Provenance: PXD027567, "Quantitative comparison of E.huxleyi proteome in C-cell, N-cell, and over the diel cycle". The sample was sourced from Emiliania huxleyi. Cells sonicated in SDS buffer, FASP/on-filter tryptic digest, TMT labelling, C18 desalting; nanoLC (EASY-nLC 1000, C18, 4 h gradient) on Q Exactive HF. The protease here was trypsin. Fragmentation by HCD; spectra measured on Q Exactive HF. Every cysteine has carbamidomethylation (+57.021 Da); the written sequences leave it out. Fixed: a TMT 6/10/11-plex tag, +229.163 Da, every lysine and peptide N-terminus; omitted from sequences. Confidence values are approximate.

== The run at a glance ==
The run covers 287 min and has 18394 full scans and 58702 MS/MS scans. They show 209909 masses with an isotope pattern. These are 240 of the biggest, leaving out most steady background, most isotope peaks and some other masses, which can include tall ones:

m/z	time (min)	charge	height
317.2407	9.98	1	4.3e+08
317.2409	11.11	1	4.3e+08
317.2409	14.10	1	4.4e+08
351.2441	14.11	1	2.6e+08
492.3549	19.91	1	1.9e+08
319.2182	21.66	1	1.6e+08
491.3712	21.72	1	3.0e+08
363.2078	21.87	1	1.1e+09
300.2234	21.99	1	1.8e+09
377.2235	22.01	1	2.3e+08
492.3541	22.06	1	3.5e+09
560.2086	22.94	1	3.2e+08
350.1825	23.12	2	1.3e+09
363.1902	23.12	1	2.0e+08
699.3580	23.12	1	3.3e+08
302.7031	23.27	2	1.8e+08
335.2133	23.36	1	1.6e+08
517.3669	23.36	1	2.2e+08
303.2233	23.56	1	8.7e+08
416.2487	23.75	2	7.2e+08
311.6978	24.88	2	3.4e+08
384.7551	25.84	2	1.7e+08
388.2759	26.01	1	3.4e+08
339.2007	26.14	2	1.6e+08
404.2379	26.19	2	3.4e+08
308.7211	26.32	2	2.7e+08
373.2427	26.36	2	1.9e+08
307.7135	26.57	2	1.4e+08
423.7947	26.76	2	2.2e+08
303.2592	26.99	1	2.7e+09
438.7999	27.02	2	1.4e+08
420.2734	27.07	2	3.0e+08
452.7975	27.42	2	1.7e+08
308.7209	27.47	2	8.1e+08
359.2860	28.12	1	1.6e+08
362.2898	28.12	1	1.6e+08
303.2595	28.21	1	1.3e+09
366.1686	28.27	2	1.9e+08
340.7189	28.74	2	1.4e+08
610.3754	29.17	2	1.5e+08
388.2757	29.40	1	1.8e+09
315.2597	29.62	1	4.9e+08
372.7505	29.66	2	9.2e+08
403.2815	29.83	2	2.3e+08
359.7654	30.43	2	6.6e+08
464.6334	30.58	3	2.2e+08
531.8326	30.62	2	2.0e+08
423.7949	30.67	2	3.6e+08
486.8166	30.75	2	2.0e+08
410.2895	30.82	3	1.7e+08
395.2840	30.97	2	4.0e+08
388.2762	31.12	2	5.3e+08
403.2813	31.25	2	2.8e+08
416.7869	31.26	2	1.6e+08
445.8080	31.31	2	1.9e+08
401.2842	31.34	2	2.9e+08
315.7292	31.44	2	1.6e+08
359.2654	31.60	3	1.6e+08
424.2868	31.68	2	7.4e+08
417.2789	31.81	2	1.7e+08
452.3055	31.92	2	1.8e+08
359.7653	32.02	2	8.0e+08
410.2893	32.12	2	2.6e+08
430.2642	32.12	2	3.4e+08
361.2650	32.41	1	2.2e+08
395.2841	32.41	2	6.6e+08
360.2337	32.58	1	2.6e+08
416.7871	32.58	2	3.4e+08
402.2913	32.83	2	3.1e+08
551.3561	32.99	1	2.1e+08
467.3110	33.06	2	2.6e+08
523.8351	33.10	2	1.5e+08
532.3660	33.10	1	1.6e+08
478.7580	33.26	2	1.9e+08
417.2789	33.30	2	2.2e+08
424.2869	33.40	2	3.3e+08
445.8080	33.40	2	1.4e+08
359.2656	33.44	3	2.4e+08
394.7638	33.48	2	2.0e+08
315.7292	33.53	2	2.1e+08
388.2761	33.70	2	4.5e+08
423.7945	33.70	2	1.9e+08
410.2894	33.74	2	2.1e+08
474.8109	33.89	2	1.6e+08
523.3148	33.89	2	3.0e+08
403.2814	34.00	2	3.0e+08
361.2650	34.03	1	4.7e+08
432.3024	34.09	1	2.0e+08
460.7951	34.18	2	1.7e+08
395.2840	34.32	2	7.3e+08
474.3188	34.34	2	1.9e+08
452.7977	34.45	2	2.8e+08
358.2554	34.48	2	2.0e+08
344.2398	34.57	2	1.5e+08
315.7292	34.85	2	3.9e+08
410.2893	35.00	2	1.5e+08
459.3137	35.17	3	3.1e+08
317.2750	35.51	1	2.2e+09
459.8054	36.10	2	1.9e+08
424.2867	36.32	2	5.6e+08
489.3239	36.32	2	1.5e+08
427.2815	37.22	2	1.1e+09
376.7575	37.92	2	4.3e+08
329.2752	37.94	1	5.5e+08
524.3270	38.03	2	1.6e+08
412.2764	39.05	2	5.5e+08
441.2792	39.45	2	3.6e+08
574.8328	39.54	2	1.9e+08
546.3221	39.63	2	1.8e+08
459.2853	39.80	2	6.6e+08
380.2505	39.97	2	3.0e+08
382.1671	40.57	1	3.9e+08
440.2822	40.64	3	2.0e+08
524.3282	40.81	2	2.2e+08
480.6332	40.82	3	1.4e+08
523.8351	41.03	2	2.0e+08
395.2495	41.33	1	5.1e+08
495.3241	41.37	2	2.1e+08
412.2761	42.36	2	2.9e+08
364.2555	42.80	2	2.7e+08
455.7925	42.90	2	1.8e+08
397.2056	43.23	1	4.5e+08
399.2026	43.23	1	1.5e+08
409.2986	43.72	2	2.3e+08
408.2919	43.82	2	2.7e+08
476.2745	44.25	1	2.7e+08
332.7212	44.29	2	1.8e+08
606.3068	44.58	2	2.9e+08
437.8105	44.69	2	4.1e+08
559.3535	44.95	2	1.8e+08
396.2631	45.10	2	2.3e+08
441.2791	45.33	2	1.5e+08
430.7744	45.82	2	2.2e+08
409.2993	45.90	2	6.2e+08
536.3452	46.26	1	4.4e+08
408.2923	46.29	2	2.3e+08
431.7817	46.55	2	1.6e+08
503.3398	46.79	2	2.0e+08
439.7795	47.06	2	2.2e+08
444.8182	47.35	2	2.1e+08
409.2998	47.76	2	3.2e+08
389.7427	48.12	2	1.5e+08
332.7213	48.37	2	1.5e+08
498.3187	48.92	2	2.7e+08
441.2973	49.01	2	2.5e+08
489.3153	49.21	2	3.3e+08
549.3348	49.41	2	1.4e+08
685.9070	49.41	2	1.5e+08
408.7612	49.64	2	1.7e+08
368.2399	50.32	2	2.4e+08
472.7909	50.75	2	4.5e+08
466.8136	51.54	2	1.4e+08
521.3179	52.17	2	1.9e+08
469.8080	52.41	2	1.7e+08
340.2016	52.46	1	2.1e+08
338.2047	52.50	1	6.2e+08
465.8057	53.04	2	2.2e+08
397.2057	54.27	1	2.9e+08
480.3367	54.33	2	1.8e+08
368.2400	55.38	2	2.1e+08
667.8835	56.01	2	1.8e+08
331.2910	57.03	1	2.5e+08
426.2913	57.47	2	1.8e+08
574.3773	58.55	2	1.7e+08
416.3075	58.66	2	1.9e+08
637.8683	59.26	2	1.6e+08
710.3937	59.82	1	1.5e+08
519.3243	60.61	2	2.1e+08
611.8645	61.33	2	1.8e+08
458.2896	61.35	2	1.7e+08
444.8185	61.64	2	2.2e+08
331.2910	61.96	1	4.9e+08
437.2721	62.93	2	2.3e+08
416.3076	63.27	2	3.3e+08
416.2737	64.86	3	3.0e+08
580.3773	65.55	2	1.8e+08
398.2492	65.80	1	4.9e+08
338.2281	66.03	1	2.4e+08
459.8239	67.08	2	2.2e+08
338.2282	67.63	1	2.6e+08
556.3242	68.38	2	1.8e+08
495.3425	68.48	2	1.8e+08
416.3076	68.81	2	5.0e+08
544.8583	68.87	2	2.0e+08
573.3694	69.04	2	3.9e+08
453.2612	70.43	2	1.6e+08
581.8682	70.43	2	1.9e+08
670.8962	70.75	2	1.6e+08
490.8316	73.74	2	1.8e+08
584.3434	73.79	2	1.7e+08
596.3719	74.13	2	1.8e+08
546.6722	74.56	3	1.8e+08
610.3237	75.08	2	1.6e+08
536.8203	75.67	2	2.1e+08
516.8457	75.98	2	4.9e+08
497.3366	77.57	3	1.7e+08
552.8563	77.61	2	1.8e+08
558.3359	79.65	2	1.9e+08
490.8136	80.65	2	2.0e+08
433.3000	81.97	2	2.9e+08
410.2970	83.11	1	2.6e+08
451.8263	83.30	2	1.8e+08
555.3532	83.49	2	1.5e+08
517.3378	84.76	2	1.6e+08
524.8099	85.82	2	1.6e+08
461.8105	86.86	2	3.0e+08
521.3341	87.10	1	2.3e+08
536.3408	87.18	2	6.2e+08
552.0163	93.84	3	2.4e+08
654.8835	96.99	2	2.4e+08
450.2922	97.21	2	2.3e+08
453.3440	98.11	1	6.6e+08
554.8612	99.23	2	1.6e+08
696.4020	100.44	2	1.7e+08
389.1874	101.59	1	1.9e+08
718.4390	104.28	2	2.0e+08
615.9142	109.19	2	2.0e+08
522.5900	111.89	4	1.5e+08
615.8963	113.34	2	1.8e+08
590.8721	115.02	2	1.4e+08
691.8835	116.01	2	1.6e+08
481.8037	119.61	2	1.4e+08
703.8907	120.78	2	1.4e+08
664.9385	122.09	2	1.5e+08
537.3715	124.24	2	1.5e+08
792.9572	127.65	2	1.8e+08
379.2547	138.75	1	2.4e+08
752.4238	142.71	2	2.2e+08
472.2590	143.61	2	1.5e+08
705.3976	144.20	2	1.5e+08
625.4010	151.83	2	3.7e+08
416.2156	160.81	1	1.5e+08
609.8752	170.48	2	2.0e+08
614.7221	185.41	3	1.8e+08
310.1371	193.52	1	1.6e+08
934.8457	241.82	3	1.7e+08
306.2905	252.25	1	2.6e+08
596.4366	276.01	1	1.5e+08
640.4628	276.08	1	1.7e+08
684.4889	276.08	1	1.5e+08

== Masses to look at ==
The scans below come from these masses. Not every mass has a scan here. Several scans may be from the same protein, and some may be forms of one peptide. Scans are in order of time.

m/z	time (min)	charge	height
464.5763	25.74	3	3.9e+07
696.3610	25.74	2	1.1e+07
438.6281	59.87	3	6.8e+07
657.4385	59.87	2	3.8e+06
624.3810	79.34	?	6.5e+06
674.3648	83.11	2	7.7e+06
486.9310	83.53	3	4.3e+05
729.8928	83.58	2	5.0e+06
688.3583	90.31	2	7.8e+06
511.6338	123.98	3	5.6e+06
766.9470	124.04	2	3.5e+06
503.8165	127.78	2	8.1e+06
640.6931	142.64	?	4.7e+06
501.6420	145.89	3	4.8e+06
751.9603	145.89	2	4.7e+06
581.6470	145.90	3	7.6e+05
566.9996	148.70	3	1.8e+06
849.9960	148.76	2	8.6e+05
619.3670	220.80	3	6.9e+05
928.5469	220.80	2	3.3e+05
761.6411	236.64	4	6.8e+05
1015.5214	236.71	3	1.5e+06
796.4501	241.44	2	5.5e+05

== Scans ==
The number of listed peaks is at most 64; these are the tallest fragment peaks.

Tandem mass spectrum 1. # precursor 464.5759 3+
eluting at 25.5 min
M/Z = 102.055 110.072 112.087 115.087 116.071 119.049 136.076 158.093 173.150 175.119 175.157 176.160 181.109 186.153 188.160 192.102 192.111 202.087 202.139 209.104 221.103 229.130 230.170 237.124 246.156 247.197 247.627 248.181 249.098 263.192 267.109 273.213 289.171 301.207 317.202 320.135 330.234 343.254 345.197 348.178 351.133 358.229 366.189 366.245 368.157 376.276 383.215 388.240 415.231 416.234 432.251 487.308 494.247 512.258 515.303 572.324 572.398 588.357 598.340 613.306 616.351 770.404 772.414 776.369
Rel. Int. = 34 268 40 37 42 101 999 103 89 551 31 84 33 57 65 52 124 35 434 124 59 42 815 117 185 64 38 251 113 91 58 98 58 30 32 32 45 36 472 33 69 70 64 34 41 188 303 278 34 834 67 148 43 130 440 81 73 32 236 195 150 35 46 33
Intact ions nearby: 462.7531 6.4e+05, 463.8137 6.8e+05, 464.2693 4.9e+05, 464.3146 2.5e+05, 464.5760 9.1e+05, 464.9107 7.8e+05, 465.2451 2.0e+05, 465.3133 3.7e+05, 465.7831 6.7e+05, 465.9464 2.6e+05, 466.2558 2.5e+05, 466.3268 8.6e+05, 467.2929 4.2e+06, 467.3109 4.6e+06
First choice: DAVTYTEHAR
ID confidence: 99%
Peak identities: 102.055 -> imm. E; 110.072 -> imm. H; 112.087 -> imm. R-NH3; 136.076 -> imm. Y; 158.093 -> y1-NH3; 175.119 -> y1; 181.109 -> internal-HA-CO; 192.111 -> y3 2+; 209.104 -> internal-HA; 229.130 -> y2-NH3; 230.170 -> intact tag; 246.156 -> y2; 247.627 -> y4-H2O 2+; 249.098 -> internal-EH-H2O; 267.109 -> internal-EH; 317.202 -> a1; 345.197 -> b1; 366.189 -> y3-NH3; 368.157 -> internal-TEH; 383.215 -> y3; 388.240 -> a2; 416.234 -> b2; 487.308 -> a3; 494.247 -> y4-H2O; 512.258 -> y4; 515.303 -> b3; 588.357 -> a4; 598.340 -> b4-H2O; 613.306 -> y5; 616.351 -> b4; 776.369 -> y6

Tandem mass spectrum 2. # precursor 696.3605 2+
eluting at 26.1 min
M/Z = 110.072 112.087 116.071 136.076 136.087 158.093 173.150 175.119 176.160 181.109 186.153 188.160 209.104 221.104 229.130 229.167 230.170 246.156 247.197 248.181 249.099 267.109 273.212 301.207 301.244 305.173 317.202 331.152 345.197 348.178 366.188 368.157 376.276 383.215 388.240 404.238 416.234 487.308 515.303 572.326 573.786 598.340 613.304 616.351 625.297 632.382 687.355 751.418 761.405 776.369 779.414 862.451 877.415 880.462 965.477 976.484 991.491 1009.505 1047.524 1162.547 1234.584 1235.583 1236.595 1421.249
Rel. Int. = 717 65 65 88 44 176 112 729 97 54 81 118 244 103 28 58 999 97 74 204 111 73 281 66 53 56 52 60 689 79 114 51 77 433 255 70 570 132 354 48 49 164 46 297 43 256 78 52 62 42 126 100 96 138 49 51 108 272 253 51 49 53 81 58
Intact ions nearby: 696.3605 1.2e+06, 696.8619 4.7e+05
The same neutral mass as scan 1, at another charge. Recurring here: scan 1's b2, b3, b4, y1, y2, y3, y5 and y6.
First choice: DAVTYTEHAR
ID confidence: 99%
Peak identities: 110.072 -> imm. H; 112.087 -> imm. R-NH3; 136.076 -> imm. Y; 158.093 -> y1-NH3; 175.119 -> y1; 181.109 -> internal-HA-CO; 209.104 -> internal-HA; 229.130 -> y2-NH3; 230.170 -> intact tag; 246.156 -> y2; 249.099 -> internal-EH-H2O; 267.109 -> internal-EH; 317.202 -> a1; 345.197 -> b1; 366.188 -> y3-NH3; 368.157 -> internal-TEH; 383.215 -> y3; 388.240 -> a2; 416.234 -> b2; 487.308 -> a3; 515.303 -> b3; 573.786 -> b8 2+; 598.340 -> b4-H2O; 613.304 -> y5; 616.351 -> b4; 687.355 -> precursor-H2O 2+; 751.418 -> a5; 761.405 -> b5-H2O; 776.369 -> y6; 779.414 -> b5; 862.451 -> b6-H2O; 877.415 -> y7; 880.462 -> b6; 976.484 -> y8; 991.491 -> b7-H2O; 1009.505 -> b7; 1047.524 -> y9

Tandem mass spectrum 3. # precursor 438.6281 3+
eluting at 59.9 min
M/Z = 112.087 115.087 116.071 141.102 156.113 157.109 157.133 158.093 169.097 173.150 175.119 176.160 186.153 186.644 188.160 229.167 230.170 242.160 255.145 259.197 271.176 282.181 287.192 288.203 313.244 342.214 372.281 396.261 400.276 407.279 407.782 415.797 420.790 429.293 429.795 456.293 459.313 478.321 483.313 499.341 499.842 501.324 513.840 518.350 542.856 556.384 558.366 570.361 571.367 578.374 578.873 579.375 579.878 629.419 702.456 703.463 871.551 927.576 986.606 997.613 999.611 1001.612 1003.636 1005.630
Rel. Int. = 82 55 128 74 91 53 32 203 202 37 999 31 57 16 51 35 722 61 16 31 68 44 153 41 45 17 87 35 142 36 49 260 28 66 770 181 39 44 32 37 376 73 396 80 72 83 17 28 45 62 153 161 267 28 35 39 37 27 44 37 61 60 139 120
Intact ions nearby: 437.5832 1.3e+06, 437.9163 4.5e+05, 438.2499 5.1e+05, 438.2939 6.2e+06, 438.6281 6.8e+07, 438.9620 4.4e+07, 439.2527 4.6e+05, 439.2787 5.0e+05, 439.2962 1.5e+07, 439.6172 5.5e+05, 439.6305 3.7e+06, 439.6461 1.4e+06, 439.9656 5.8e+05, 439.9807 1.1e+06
First choice: GITKPAIR
ID confidence: 99%
Peak identities: 112.087 -> imm. R-NH3; 141.102 -> internal-PA-CO; 157.109 -> y1-H2O; 158.093 -> y1-NH3; 169.097 -> internal-PA; 175.119 -> y1; 230.170 -> intact tag; 259.197 -> a1; 271.176 -> y2-NH3; 282.181 -> internal-PAI; 287.192 -> b1; 288.203 -> y2; 342.214 -> y3-NH3; 372.281 -> a2; 400.276 -> b2; 407.279 -> y5 2+; 420.790 -> b4-H2O 2+; 429.795 -> b4 2+; 456.293 -> y4; 459.313 -> internal-TK; 478.321 -> b5 2+; 483.313 -> b3-H2O; 501.324 -> b3; 513.840 -> b6 2+

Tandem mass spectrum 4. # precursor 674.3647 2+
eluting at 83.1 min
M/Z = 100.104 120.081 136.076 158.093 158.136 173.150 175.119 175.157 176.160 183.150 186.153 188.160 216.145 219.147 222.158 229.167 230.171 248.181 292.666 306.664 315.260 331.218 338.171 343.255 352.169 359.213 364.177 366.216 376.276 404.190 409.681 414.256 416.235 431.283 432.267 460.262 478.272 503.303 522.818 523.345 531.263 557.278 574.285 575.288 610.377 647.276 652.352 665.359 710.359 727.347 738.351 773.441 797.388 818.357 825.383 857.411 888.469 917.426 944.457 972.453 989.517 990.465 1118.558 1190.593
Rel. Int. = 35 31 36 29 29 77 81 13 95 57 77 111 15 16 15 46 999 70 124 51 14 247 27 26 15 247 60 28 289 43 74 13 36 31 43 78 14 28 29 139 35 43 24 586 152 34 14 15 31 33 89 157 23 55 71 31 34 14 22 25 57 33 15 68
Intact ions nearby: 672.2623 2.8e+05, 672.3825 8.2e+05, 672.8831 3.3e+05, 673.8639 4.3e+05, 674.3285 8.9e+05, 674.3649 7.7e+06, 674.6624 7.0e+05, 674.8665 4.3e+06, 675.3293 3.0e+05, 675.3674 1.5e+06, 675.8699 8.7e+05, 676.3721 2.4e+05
First choice: ETDYSFK
ID confidence: 99%
Peak identities: 120.081 -> imm. F; 136.076 -> imm. Y; 230.171 -> intact tag; 331.218 -> a1; 359.213 -> b1; 376.276 -> y1; 432.267 -> a2; 460.262 -> b2; 523.345 -> y2; 557.278 -> b3-H2O; 575.288 -> b3; 610.377 -> y3; 665.359 -> precursor-H2O 2+; 710.359 -> a4; 738.351 -> b4; 773.441 -> y4; 797.388 -> a5; 825.383 -> b5; 888.469 -> y5; 944.457 -> a6; 972.453 -> b6; 989.517 -> y6

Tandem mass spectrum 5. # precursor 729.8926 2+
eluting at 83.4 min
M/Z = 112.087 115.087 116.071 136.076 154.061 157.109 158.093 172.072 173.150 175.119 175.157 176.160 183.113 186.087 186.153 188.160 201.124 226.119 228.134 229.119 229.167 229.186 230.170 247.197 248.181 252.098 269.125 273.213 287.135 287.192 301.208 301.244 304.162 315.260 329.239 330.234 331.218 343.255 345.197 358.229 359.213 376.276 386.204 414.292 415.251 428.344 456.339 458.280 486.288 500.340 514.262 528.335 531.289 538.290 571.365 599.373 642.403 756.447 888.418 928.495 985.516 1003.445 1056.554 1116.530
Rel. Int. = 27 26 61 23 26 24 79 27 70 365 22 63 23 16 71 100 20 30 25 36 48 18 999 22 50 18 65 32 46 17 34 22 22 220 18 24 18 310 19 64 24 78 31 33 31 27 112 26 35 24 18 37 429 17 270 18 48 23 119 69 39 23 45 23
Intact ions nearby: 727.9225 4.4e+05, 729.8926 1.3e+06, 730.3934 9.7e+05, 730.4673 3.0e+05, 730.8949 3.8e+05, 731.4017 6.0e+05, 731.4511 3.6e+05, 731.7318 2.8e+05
First choice: LLDANGDGAVER
ID confidence: 99%
Peak identities: 112.087 -> imm. R-NH3; 157.109 -> y1-H2O; 158.093 -> y1-NH3; 172.072 -> internal-NG; 175.119 -> y1; 186.087 -> internal-AN; 201.124 -> internal-LD-CO; 228.134 -> internal-GAV; 229.119 -> internal-LD; 230.170 -> intact tag; 287.135 -> y2-NH3; 304.162 -> y2; 315.260 -> a1; 343.255 -> b1; 386.204 -> y3-NH3; 428.344 -> a2; 456.339 -> b2; 514.262 -> y5-NH3; 531.289 -> y5; 571.365 -> b3; 642.403 -> b4; 756.447 -> b5; 888.418 -> y9; 928.495 -> b7; 985.516 -> b8; 1003.445 -> y10; 1056.554 -> b9; 1116.530 -> y11

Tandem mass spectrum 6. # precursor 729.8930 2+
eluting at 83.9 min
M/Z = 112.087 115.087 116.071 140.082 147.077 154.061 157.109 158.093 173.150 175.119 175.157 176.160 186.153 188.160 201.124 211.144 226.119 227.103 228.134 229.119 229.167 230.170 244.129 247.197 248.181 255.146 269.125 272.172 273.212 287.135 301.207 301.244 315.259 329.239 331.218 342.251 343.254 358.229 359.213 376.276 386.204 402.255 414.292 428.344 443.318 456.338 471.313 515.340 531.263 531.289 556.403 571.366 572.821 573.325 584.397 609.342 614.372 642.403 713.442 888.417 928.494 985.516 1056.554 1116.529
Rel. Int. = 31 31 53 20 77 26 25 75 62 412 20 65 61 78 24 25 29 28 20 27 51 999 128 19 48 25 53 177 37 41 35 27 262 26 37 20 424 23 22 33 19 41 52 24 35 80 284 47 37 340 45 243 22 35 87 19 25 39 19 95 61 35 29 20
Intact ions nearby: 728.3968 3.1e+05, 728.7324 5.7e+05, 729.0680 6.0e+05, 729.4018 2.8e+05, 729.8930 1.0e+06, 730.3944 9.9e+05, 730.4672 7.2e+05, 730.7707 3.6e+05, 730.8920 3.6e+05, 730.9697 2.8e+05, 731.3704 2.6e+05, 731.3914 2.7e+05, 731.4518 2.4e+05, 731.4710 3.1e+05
Same precursor as scan 5. Recurring here: that scan's b4, b7, b8, b9, y1, y5, y9 and y11.
First choice: LLDANGDGAVER
ID confidence: 99%
Peak identities: 112.087 -> imm. R-NH3; 157.109 -> y1-H2O; 158.093 -> y1-NH3; 175.119 -> y1; 201.124 -> internal-LD-CO; 228.134 -> internal-GAV; 229.119 -> internal-LD; 230.170 -> intact tag; 287.135 -> y2-NH3; 315.259 -> a1; 343.254 -> b1; 386.204 -> y3-NH3; 428.344 -> a2; 456.338 -> b2; 531.289 -> y5; 571.366 -> b3; 642.403 -> b4; 888.417 -> y9; 928.494 -> b7; 985.516 -> b8; 1056.554 -> b9; 1116.529 -> y11

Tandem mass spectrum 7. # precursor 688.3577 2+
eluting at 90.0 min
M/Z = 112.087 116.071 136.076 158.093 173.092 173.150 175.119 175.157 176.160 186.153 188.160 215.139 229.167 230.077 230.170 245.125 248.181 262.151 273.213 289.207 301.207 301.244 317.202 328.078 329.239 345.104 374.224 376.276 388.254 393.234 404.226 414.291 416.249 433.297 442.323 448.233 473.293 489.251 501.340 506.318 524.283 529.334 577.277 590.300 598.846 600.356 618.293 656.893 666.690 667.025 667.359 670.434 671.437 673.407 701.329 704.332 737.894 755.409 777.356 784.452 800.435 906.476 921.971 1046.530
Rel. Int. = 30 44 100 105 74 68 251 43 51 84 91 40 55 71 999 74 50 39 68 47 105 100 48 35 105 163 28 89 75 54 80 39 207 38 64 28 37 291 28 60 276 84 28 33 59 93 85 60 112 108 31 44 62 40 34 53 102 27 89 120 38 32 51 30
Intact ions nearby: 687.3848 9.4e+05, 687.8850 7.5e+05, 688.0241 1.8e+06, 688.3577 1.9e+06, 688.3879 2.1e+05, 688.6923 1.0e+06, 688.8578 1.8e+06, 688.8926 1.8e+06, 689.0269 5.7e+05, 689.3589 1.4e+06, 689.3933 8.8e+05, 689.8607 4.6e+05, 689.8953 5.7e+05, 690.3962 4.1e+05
First choice: unassigned

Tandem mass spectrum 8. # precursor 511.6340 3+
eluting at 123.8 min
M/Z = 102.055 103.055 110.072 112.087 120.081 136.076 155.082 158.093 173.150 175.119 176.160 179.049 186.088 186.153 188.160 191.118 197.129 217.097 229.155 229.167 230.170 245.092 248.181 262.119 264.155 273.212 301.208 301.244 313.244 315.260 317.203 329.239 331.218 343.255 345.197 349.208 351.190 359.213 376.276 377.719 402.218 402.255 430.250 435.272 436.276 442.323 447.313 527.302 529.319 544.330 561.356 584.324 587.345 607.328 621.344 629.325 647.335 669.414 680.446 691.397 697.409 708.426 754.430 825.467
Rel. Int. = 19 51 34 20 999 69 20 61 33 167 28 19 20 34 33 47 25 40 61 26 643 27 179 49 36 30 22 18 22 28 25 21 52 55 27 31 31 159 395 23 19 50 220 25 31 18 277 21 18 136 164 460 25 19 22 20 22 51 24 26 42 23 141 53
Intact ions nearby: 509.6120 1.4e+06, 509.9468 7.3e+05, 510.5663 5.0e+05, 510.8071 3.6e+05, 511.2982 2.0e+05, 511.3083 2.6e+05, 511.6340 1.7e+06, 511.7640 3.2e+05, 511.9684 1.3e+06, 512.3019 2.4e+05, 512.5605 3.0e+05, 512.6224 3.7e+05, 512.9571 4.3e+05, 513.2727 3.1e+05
First choice: EAPGLGAFNAK
ID confidence: 99%
Peak identities: 102.055 -> imm. E; 120.081 -> imm. F; 155.082 -> internal-PG; 158.093 -> internal-NA-CO; 186.088 -> internal-NA; 230.170 -> intact tag; 262.119 -> internal-FN; 331.218 -> a1; 359.213 -> b1; 376.276 -> y1; 402.255 -> a2; 430.250 -> b2; 447.313 -> y2; 527.302 -> b3; 544.330 -> y3-NH3; 561.356 -> y3; 584.324 -> b4; 669.414 -> a5; 691.397 -> y4-NH3; 697.409 -> b5; 708.426 -> y4; 754.430 -> b6; 825.467 -> b7

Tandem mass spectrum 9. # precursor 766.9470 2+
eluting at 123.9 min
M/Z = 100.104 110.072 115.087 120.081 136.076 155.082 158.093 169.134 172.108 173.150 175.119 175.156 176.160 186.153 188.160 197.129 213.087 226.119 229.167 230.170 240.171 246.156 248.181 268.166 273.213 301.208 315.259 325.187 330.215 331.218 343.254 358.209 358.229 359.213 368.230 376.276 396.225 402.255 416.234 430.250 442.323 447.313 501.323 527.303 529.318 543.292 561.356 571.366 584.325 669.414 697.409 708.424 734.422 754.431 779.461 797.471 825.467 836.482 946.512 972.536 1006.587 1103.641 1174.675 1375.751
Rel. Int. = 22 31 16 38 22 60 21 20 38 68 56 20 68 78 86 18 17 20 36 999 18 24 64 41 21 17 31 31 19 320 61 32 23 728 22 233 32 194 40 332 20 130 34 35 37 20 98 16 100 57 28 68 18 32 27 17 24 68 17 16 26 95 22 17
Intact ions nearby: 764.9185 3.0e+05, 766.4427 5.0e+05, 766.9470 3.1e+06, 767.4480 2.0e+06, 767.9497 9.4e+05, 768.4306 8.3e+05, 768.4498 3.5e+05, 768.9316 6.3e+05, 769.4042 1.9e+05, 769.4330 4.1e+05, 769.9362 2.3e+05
Same neutral mass as scan 8, at another charge and at about the same time. Shared peaks include that scan's b4, b5, b6, b7, y1, y2, y3 and y4.
First choice: EAPGLGAFNAK
ID confidence: 99%
Peak identities: 120.081 -> imm. F; 155.082 -> internal-PG; 226.119 -> internal-APG; 230.170 -> intact tag; 268.166 -> internal-PGL; 325.187 -> internal-PGLG; 331.218 -> a1; 359.213 -> b1; 376.276 -> y1; 396.225 -> internal-PGLGA; 402.255 -> a2; 430.250 -> b2; 447.313 -> y2; 527.303 -> b3; 543.292 -> internal-PGLGAF; 561.356 -> y3; 584.325 -> b4; 669.414 -> a5; 697.409 -> b5; 708.424 -> y4; 754.431 -> b6; 779.461 -> y5; 797.471 -> a7; 825.467 -> b7; 836.482 -> y6; 972.536 -> b8; 1006.587 -> y8; 1103.641 -> y9; 1174.675 -> y10

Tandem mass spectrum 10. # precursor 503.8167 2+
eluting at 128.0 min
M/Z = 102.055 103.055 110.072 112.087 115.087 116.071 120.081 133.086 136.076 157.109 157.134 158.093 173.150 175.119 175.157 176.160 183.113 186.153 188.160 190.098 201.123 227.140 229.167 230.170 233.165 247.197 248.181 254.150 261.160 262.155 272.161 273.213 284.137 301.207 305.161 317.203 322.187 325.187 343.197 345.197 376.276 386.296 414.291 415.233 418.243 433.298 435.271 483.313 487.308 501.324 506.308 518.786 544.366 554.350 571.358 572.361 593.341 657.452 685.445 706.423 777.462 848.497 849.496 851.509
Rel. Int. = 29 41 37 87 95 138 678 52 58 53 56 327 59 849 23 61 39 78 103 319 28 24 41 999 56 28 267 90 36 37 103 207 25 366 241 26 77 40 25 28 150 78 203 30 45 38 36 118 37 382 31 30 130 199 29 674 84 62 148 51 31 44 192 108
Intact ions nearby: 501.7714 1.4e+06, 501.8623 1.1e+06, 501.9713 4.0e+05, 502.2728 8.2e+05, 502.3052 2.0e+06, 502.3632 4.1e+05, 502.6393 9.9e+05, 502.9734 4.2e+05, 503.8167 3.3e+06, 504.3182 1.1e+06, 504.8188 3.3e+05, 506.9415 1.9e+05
First choice: AISAIFR
ID confidence: 90%
Peak identities: 112.087 -> imm. R-NH3; 120.081 -> imm. F; 157.109 -> y1-H2O; 158.093 -> y1-NH3; 175.119 -> y1; 183.113 -> internal-IS-H2O; 201.123 -> internal-IS; 230.170 -> intact tag; 233.165 -> internal-IF-CO; 254.150 -> internal-ISA-H2O; 261.160 -> internal-IF; 272.161 -> internal-ISA; 273.213 -> a1; 301.207 -> b1; 305.161 -> y2-NH3; 322.187 -> y2; 386.296 -> a2; 414.291 -> b2; 418.243 -> y3-NH3; 435.271 -> y3; 483.313 -> b3-H2O; 501.324 -> b3; 506.308 -> y4; 544.366 -> a4; 554.350 -> b4-H2O; 572.361 -> b4; 593.341 -> y5; 657.452 -> a5; 685.445 -> b5; 706.423 -> y6

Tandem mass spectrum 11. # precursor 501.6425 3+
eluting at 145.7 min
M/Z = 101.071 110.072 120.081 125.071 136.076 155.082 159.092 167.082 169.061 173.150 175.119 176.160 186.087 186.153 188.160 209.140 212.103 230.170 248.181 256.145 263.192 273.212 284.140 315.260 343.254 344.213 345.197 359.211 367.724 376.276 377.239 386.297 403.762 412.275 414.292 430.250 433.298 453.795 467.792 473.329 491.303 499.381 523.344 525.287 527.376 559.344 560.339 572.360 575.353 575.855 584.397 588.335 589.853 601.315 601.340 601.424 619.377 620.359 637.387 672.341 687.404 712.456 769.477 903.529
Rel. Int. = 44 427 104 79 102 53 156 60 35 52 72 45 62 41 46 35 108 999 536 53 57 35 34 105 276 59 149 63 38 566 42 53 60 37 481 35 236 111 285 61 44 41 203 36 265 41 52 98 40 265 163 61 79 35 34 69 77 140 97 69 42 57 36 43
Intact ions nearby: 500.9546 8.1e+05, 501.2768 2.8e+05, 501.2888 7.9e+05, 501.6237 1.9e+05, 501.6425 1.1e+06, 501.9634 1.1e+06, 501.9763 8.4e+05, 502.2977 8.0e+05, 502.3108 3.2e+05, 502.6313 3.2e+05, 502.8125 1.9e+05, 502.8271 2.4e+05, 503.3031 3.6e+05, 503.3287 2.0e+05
First choice: LALGQGPNFK
ID confidence: 99%
Peak identities: 101.071 -> imm. Q; 120.081 -> imm. F; 230.170 -> intact tag; 315.260 -> a1; 343.254 -> b1; 359.211 -> y4-NH3 2+; 367.724 -> y4 2+; 376.276 -> y1; 386.297 -> a2; 414.292 -> b2; 499.381 -> a3; 523.344 -> y2; 527.376 -> b3; 584.397 -> b4; 619.377 -> y3-H2O; 620.359 -> y3-NH3; 637.387 -> y3; 712.456 -> b5; 769.477 -> b6

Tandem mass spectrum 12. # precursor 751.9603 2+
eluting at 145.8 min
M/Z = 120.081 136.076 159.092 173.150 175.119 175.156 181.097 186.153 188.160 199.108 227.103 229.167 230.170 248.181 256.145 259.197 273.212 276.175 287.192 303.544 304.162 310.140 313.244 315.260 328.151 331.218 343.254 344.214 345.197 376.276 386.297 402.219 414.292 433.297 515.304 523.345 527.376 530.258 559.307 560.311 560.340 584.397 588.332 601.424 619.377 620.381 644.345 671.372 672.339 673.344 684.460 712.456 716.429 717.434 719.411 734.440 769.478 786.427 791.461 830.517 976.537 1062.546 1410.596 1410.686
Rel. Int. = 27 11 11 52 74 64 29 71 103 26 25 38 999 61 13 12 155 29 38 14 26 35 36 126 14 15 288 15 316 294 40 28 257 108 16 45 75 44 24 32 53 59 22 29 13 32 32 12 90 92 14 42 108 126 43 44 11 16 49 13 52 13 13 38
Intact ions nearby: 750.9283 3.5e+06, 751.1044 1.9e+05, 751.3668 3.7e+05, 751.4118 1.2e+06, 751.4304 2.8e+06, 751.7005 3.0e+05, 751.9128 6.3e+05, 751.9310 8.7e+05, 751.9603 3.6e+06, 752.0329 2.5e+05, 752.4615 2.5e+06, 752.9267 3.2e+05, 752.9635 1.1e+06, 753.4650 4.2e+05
Same neutral mass as scan 11, in a different charge state and at about the same time. Recurring here: scan 11's b1, b2, b3, b4, b5, b6, y1 and y2.
First choice: LALGQGPNFK
ID confidence: 99%
Peak identities: 120.081 -> imm. F; 230.170 -> intact tag; 315.260 -> a1; 343.254 -> b1; 376.276 -> y1; 386.297 -> a2; 414.292 -> b2; 523.345 -> y2; 527.376 -> b3; 584.397 -> b4; 619.377 -> y3-H2O; 684.460 -> a5; 712.456 -> b5; 716.429 -> y4-H2O; 734.440 -> y4; 769.478 -> b6; 791.461 -> y5; 976.537 -> y7

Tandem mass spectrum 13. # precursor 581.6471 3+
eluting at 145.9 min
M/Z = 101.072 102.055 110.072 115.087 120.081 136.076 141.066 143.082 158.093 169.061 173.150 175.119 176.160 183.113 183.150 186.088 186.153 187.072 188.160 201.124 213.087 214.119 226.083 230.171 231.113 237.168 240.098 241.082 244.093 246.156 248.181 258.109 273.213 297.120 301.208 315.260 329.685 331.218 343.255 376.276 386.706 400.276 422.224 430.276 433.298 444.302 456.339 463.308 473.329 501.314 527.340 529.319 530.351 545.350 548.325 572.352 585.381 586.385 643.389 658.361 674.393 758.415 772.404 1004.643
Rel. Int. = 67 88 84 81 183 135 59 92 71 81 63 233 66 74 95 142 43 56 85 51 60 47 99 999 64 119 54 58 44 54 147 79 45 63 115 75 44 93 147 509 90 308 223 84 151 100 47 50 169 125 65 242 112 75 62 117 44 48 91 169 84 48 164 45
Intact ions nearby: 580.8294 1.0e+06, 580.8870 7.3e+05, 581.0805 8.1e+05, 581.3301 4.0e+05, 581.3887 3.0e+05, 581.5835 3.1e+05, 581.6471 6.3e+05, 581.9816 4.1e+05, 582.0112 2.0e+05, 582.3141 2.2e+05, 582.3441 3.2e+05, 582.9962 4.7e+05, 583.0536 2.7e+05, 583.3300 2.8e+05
First choice: AVEENAAADAAAALAR
ID confidence: 99%
Peak identities: 102.055 -> imm. E; 158.093 -> y1-NH3; 175.119 -> y1; 214.119 -> internal-AAA; 230.171 -> intact tag; 246.156 -> y2; 258.109 -> internal-AAD; 273.213 -> a1; 301.208 -> b1; 400.276 -> b2; 430.276 -> y4; 501.314 -> y5; 529.319 -> b3; 572.352 -> y6; 643.389 -> y7; 658.361 -> b4; 758.415 -> y8; 772.404 -> b5

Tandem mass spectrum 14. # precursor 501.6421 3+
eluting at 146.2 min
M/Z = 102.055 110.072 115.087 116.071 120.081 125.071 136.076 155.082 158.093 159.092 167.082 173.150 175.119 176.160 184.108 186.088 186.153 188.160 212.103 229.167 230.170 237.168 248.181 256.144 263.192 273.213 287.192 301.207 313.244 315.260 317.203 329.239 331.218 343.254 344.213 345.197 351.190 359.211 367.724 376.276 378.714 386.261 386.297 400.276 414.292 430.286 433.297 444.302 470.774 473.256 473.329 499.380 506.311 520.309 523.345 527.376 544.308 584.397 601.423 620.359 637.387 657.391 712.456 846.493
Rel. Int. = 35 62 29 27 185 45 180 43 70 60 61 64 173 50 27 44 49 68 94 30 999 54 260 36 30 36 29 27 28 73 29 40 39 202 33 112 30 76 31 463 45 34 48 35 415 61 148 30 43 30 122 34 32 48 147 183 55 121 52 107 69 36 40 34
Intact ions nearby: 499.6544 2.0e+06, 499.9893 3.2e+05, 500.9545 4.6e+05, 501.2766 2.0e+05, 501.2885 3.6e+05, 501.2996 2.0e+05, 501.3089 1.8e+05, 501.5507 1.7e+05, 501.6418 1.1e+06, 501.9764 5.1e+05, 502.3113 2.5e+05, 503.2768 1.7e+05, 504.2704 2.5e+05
Same precursor as scan 11. Shared peaks include that scan's b2, b3, b4, b5, y1, y2, y3 and y4 2+.
First choice: LALGQGPNFK
ID confidence: 99%
Peak identities: 120.081 -> imm. F; 230.170 -> intact tag; 315.260 -> a1; 343.254 -> b1; 359.211 -> y4-NH3 2+; 367.724 -> y4 2+; 376.276 -> y1; 386.297 -> a2; 414.292 -> b2; 499.380 -> a3; 523.345 -> y2; 527.376 -> b3; 584.397 -> b4; 620.359 -> y3-NH3; 637.387 -> y3; 712.456 -> b5

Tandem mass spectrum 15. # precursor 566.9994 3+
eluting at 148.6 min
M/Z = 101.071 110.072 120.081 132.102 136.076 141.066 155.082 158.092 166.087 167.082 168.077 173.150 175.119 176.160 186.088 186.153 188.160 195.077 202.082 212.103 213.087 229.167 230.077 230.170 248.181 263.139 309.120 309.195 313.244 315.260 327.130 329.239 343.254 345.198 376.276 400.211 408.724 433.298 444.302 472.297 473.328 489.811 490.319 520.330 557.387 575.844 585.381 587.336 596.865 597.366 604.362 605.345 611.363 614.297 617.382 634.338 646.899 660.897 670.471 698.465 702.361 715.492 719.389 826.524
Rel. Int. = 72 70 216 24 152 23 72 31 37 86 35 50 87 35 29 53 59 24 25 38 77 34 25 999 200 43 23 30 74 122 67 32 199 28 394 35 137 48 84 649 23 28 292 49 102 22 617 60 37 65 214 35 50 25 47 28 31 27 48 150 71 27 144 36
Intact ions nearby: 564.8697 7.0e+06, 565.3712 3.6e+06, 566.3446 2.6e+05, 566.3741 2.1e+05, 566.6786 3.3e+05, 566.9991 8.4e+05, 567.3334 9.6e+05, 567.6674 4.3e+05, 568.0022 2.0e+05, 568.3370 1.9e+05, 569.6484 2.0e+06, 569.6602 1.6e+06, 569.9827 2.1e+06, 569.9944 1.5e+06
First choice: IELLQGPNDNK
ID confidence: 99%
Peak identities: 101.071 -> imm. Q; 155.082 -> internal-GP; 158.092 -> internal-QG-CO; 186.088 -> internal-QG; 202.082 -> internal-ND-CO; 212.103 -> internal-PN; 230.077 -> internal-ND; 230.170 -> intact tag; 315.260 -> a1; 327.130 -> internal-PND; 343.254 -> b1; 376.276 -> y1; 400.211 -> y5-NH3 2+; 408.724 -> y5 2+; 444.302 -> a2; 472.297 -> b2; 490.319 -> y2; 557.387 -> a3; 585.381 -> b3; 587.336 -> y3-H2O; 605.345 -> y3; 670.471 -> a4; 698.465 -> b4; 702.361 -> y4-NH3; 719.389 -> y4; 826.524 -> b5

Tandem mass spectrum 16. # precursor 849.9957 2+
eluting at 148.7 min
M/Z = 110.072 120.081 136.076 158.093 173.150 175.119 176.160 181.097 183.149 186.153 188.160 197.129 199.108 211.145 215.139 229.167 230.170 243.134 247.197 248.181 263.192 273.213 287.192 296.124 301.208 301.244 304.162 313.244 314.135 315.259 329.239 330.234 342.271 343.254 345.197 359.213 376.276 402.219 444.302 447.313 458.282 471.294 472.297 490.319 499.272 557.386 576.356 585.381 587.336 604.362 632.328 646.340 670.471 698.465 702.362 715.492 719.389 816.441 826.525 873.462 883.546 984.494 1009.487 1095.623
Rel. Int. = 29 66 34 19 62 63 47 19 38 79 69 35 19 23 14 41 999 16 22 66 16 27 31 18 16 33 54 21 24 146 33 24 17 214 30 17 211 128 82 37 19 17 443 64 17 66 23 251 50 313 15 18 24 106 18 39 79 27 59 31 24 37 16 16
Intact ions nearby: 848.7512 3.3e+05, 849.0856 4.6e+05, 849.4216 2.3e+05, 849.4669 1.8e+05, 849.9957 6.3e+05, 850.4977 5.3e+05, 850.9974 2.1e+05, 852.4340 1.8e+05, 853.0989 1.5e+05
First choice: IELLQGPDNNK
ID confidence: 60%
Competing matches: IELLQGPNDNK (confidence 15%)
The peaks leave doubt about the order of one residue pair.
Peak identities for the leading candidate: 215.139 -> internal-EL-CO; 230.170 -> intact tag; 243.134 -> internal-EL; 315.259 -> a1; 343.254 -> b1; 376.276 -> y1; 444.302 -> a2; 472.297 -> b2; 490.319 -> y2; 557.386 -> a3; 585.381 -> b3; 587.336 -> y3-NH3; 604.362 -> y3; 670.471 -> a4; 698.465 -> b4; 702.362 -> y4-NH3; 719.389 -> y4; 816.441 -> y5; 826.525 -> b5; 873.462 -> y6; 883.546 -> b6; 984.494 -> y7-NH3; 1095.623 -> b8

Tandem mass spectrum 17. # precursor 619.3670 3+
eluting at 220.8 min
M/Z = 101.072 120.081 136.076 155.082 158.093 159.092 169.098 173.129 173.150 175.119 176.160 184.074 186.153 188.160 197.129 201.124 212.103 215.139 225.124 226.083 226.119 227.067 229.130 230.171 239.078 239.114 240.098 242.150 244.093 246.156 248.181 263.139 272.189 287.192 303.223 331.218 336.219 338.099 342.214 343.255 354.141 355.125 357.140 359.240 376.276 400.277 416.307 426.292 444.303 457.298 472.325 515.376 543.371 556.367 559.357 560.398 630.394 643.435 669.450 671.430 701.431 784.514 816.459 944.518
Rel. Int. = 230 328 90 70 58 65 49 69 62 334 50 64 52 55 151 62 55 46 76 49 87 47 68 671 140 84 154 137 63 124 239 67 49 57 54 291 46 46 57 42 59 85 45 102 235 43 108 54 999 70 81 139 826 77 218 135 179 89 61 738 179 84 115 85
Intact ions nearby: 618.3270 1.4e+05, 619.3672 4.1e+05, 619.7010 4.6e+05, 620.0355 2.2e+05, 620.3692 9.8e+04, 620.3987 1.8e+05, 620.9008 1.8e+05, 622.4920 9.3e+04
First choice: TLVQLQQDAASLLAR
ID confidence: 99%
Peak identities: 101.072 -> imm. Q; 158.093 -> y1-NH3; 173.129 -> internal-SL-CO; 175.119 -> y1; 201.124 -> internal-SL; 229.130 -> y2-NH3; 230.171 -> intact tag; 242.150 -> internal-QL; 244.093 -> internal-QD; 246.156 -> y2; 303.223 -> a1; 331.218 -> b1; 342.214 -> y3-NH3; 359.240 -> y3; 416.307 -> a2; 426.292 -> b2-H2O; 444.303 -> b2; 472.325 -> y4; 515.376 -> a3; 543.371 -> b3; 559.357 -> y5; 630.394 -> y6; 643.435 -> a4; 671.430 -> b4; 701.431 -> y7; 784.514 -> b5; 816.459 -> y8; 944.518 -> y9

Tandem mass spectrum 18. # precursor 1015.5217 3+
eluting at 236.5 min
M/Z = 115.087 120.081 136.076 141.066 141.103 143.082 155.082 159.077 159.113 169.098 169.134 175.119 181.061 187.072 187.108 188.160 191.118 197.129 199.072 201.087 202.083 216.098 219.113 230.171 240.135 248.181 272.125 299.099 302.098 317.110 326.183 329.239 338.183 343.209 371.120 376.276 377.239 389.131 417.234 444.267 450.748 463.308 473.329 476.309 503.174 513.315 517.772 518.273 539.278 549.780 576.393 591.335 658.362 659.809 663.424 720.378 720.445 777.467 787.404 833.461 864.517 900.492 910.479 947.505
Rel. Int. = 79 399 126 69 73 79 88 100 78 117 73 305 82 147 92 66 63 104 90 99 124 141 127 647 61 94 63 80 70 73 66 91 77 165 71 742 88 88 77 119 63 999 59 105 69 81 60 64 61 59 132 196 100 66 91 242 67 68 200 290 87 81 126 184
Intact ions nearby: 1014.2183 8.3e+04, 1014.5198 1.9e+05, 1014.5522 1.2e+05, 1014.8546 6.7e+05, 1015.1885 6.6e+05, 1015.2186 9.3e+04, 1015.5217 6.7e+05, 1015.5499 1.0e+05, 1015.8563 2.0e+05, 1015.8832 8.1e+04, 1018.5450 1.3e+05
First choice: FVDEINSDADALFAAVDADGGGSISK picked at isotope +2
ID confidence: 90%
Peak identities: 115.087 -> internal-AA-CO; 120.081 -> imm. F; 143.082 -> internal-AA; 159.077 -> internal-DA-CO; 187.072 -> internal-DA; 191.118 -> internal-FA-CO; 202.083 -> internal-NS; 219.113 -> internal-FA; 230.171 -> intact tag; 299.099 -> internal-NSD-H2O; 302.098 -> internal-DAD; 317.110 -> internal-NSD; 376.276 -> y1; 377.239 -> b1; 389.131 -> internal-SDAD; 463.308 -> y2; 476.309 -> b2; 576.393 -> y3; 591.335 -> b3; 663.424 -> y4; 720.378 -> b4; 720.445 -> y5; 777.467 -> y6; 833.461 -> b5; 947.505 -> b6

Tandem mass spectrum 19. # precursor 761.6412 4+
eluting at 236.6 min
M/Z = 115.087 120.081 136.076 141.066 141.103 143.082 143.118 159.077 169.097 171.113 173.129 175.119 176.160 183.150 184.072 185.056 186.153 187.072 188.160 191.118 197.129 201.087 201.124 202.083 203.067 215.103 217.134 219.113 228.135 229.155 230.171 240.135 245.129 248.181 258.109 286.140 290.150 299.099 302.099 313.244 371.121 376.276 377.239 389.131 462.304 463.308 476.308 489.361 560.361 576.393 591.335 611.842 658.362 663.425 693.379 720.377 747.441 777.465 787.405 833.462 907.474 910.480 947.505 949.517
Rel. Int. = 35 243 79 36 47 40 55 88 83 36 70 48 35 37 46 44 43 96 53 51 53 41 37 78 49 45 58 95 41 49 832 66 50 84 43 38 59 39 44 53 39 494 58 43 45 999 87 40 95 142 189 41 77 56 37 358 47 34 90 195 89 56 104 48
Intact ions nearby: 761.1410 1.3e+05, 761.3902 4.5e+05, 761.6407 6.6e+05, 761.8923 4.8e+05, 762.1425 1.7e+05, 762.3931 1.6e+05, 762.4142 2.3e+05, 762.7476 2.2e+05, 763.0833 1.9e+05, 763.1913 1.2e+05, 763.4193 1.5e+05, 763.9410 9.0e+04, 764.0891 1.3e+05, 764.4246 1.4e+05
First choice: FVDEINSDADALFAAVDADGGGSISK picked at isotope +1
ID confidence: 90%
Peak identities: 115.087 -> internal-AA-CO; 120.081 -> imm. F; 143.082 -> internal-AA; 143.118 -> internal-AV-CO; 159.077 -> internal-DA-CO; 171.113 -> internal-AV; 173.129 -> internal-SI-CO; 184.072 -> internal-NS-H2O; 185.056 -> internal-SD-H2O; 187.072 -> internal-DA; 191.118 -> internal-FA-CO; 201.124 -> internal-SI; 202.083 -> internal-NS; 203.067 -> internal-SD; 215.103 -> internal-VD; 219.113 -> internal-FA; 228.135 -> internal-IN; 230.171 -> intact tag; 258.109 -> internal-ADA; 286.140 -> internal-AVD; 290.150 -> internal-FAA; 302.099 -> internal-DAD; 376.276 -> y1; 377.239 -> b1; 389.131 -> internal-SDAD; 463.308 -> y2; 476.308 -> b2; 576.393 -> y3; 591.335 -> b3; 663.425 -> y4; 720.377 -> b4; 777.465 -> y6; 833.462 -> b5; 947.505 -> b6; 949.517 -> y8

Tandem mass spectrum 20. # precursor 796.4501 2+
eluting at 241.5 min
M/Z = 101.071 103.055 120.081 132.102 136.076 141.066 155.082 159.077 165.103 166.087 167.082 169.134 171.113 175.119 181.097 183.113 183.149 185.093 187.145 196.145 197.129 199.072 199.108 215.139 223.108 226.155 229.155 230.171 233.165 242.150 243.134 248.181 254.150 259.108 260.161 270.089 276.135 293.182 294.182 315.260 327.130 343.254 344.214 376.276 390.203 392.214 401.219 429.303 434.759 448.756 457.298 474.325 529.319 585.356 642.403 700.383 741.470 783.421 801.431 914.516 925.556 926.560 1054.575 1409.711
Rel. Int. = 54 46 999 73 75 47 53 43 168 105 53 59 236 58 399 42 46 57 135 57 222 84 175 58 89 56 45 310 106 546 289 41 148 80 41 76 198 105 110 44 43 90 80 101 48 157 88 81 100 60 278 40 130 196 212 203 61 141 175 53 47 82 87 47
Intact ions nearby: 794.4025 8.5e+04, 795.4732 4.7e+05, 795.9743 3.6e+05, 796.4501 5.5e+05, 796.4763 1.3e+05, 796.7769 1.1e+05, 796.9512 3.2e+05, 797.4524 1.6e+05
First choice: GGIQDTLGTLFQL
ID confidence: 99%
Peak identities: 101.071 -> imm. Q; 120.081 -> imm. F; 132.102 -> y1; 230.171 -> intact tag; 242.150 -> y2-H2O; 243.134 -> y2-NH3; 260.161 -> y2; 344.214 -> b2; 390.203 -> y3-NH3; 429.303 -> a3; 457.298 -> b3; 585.356 -> b4; 700.383 -> b5; 783.421 -> b6-H2O; 801.431 -> b6; 914.516 -> b7; 1054.575 -> b9-H2O

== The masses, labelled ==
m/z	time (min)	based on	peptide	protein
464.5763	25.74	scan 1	DAVTYTEHAR	Histone H4 (R1BB62)
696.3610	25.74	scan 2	DAVTYTEHAR	Histone H4 (R1BB62)
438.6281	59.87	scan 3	GITKPAIR	Histone H4 (R1BB62)
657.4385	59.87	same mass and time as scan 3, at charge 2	GITKPAIR	Histone H4 (R1BB62)
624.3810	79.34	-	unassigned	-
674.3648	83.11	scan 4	ETDYSFK	EF-hand domain-containing protein (R1G8G9)
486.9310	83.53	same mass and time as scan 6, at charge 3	LLDANGDGAVER	EF-hand domain-containing protein (R1G8G9)
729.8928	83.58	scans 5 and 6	LLDANGDGAVER	EF-hand domain-containing protein (R1G8G9)
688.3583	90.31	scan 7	unassigned	-
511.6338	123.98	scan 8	EAPGLGAFNAK	EF-hand domain-containing protein (R1G8G9)
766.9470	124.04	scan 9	EAPGLGAFNAK	EF-hand domain-containing protein (R1G8G9)
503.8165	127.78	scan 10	AISAIFR	EF-hand domain-containing protein (R1G8G9)
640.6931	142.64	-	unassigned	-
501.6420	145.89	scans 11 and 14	LALGQGPNFK	EF-hand domain-containing protein (R1G8G9)
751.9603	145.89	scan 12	LALGQGPNFK	EF-hand domain-containing protein (R1G8G9)
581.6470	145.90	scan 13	AVEENAAADAAAALAR	Uncharacterized protein (R1BW12)
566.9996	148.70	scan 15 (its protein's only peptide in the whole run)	IELLQGPNDNK	Sulfhydryl oxidase (R1D4G6) (rests on one peptide)
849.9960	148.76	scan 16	IELLQGPDNNK (uncertain)	-
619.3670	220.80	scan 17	TLVQLQQDAASLLAR	Uncharacterized protein (R1BW12)
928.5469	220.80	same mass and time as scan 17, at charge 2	TLVQLQQDAASLLAR	Uncharacterized protein (R1BW12)
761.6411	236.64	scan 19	FVDEINSDADALFAAVDADGGGSISK picked at isotope +1	EF-hand domain-containing protein (R1G8G9)
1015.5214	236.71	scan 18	FVDEINSDADALFAAVDADGGGSISK picked at isotope +2	EF-hand domain-containing protein (R1G8G9)
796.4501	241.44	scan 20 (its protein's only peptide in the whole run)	GGIQDTLGTLFQL	Uncharacterized protein (R1EKR1) (rests on one peptide)

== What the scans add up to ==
- Scans 1, 2 and 3: 2 peptides of Histone H4 (EMIHUDRAFT_108043, R1BB62). These scans cover residues 29-36 and 69-78 of its 103 residues.
- Scans 4, 5, 6, 8, 9, 10, 11, 12, 14, 18 and 19: 6 peptides of EF-hand domain-containing protein (EMIHUDRAFT_95284, R1G8G9). These scans cover residues 130-166, 176-201 and 216-225 of its 225 residues.
- Scans 13 and 17: 2 peptides of Uncharacterized protein (EMIHUDRAFT_246608, R1BW12). These scans cover residues 154-169 and 356-370 of its 437 residues.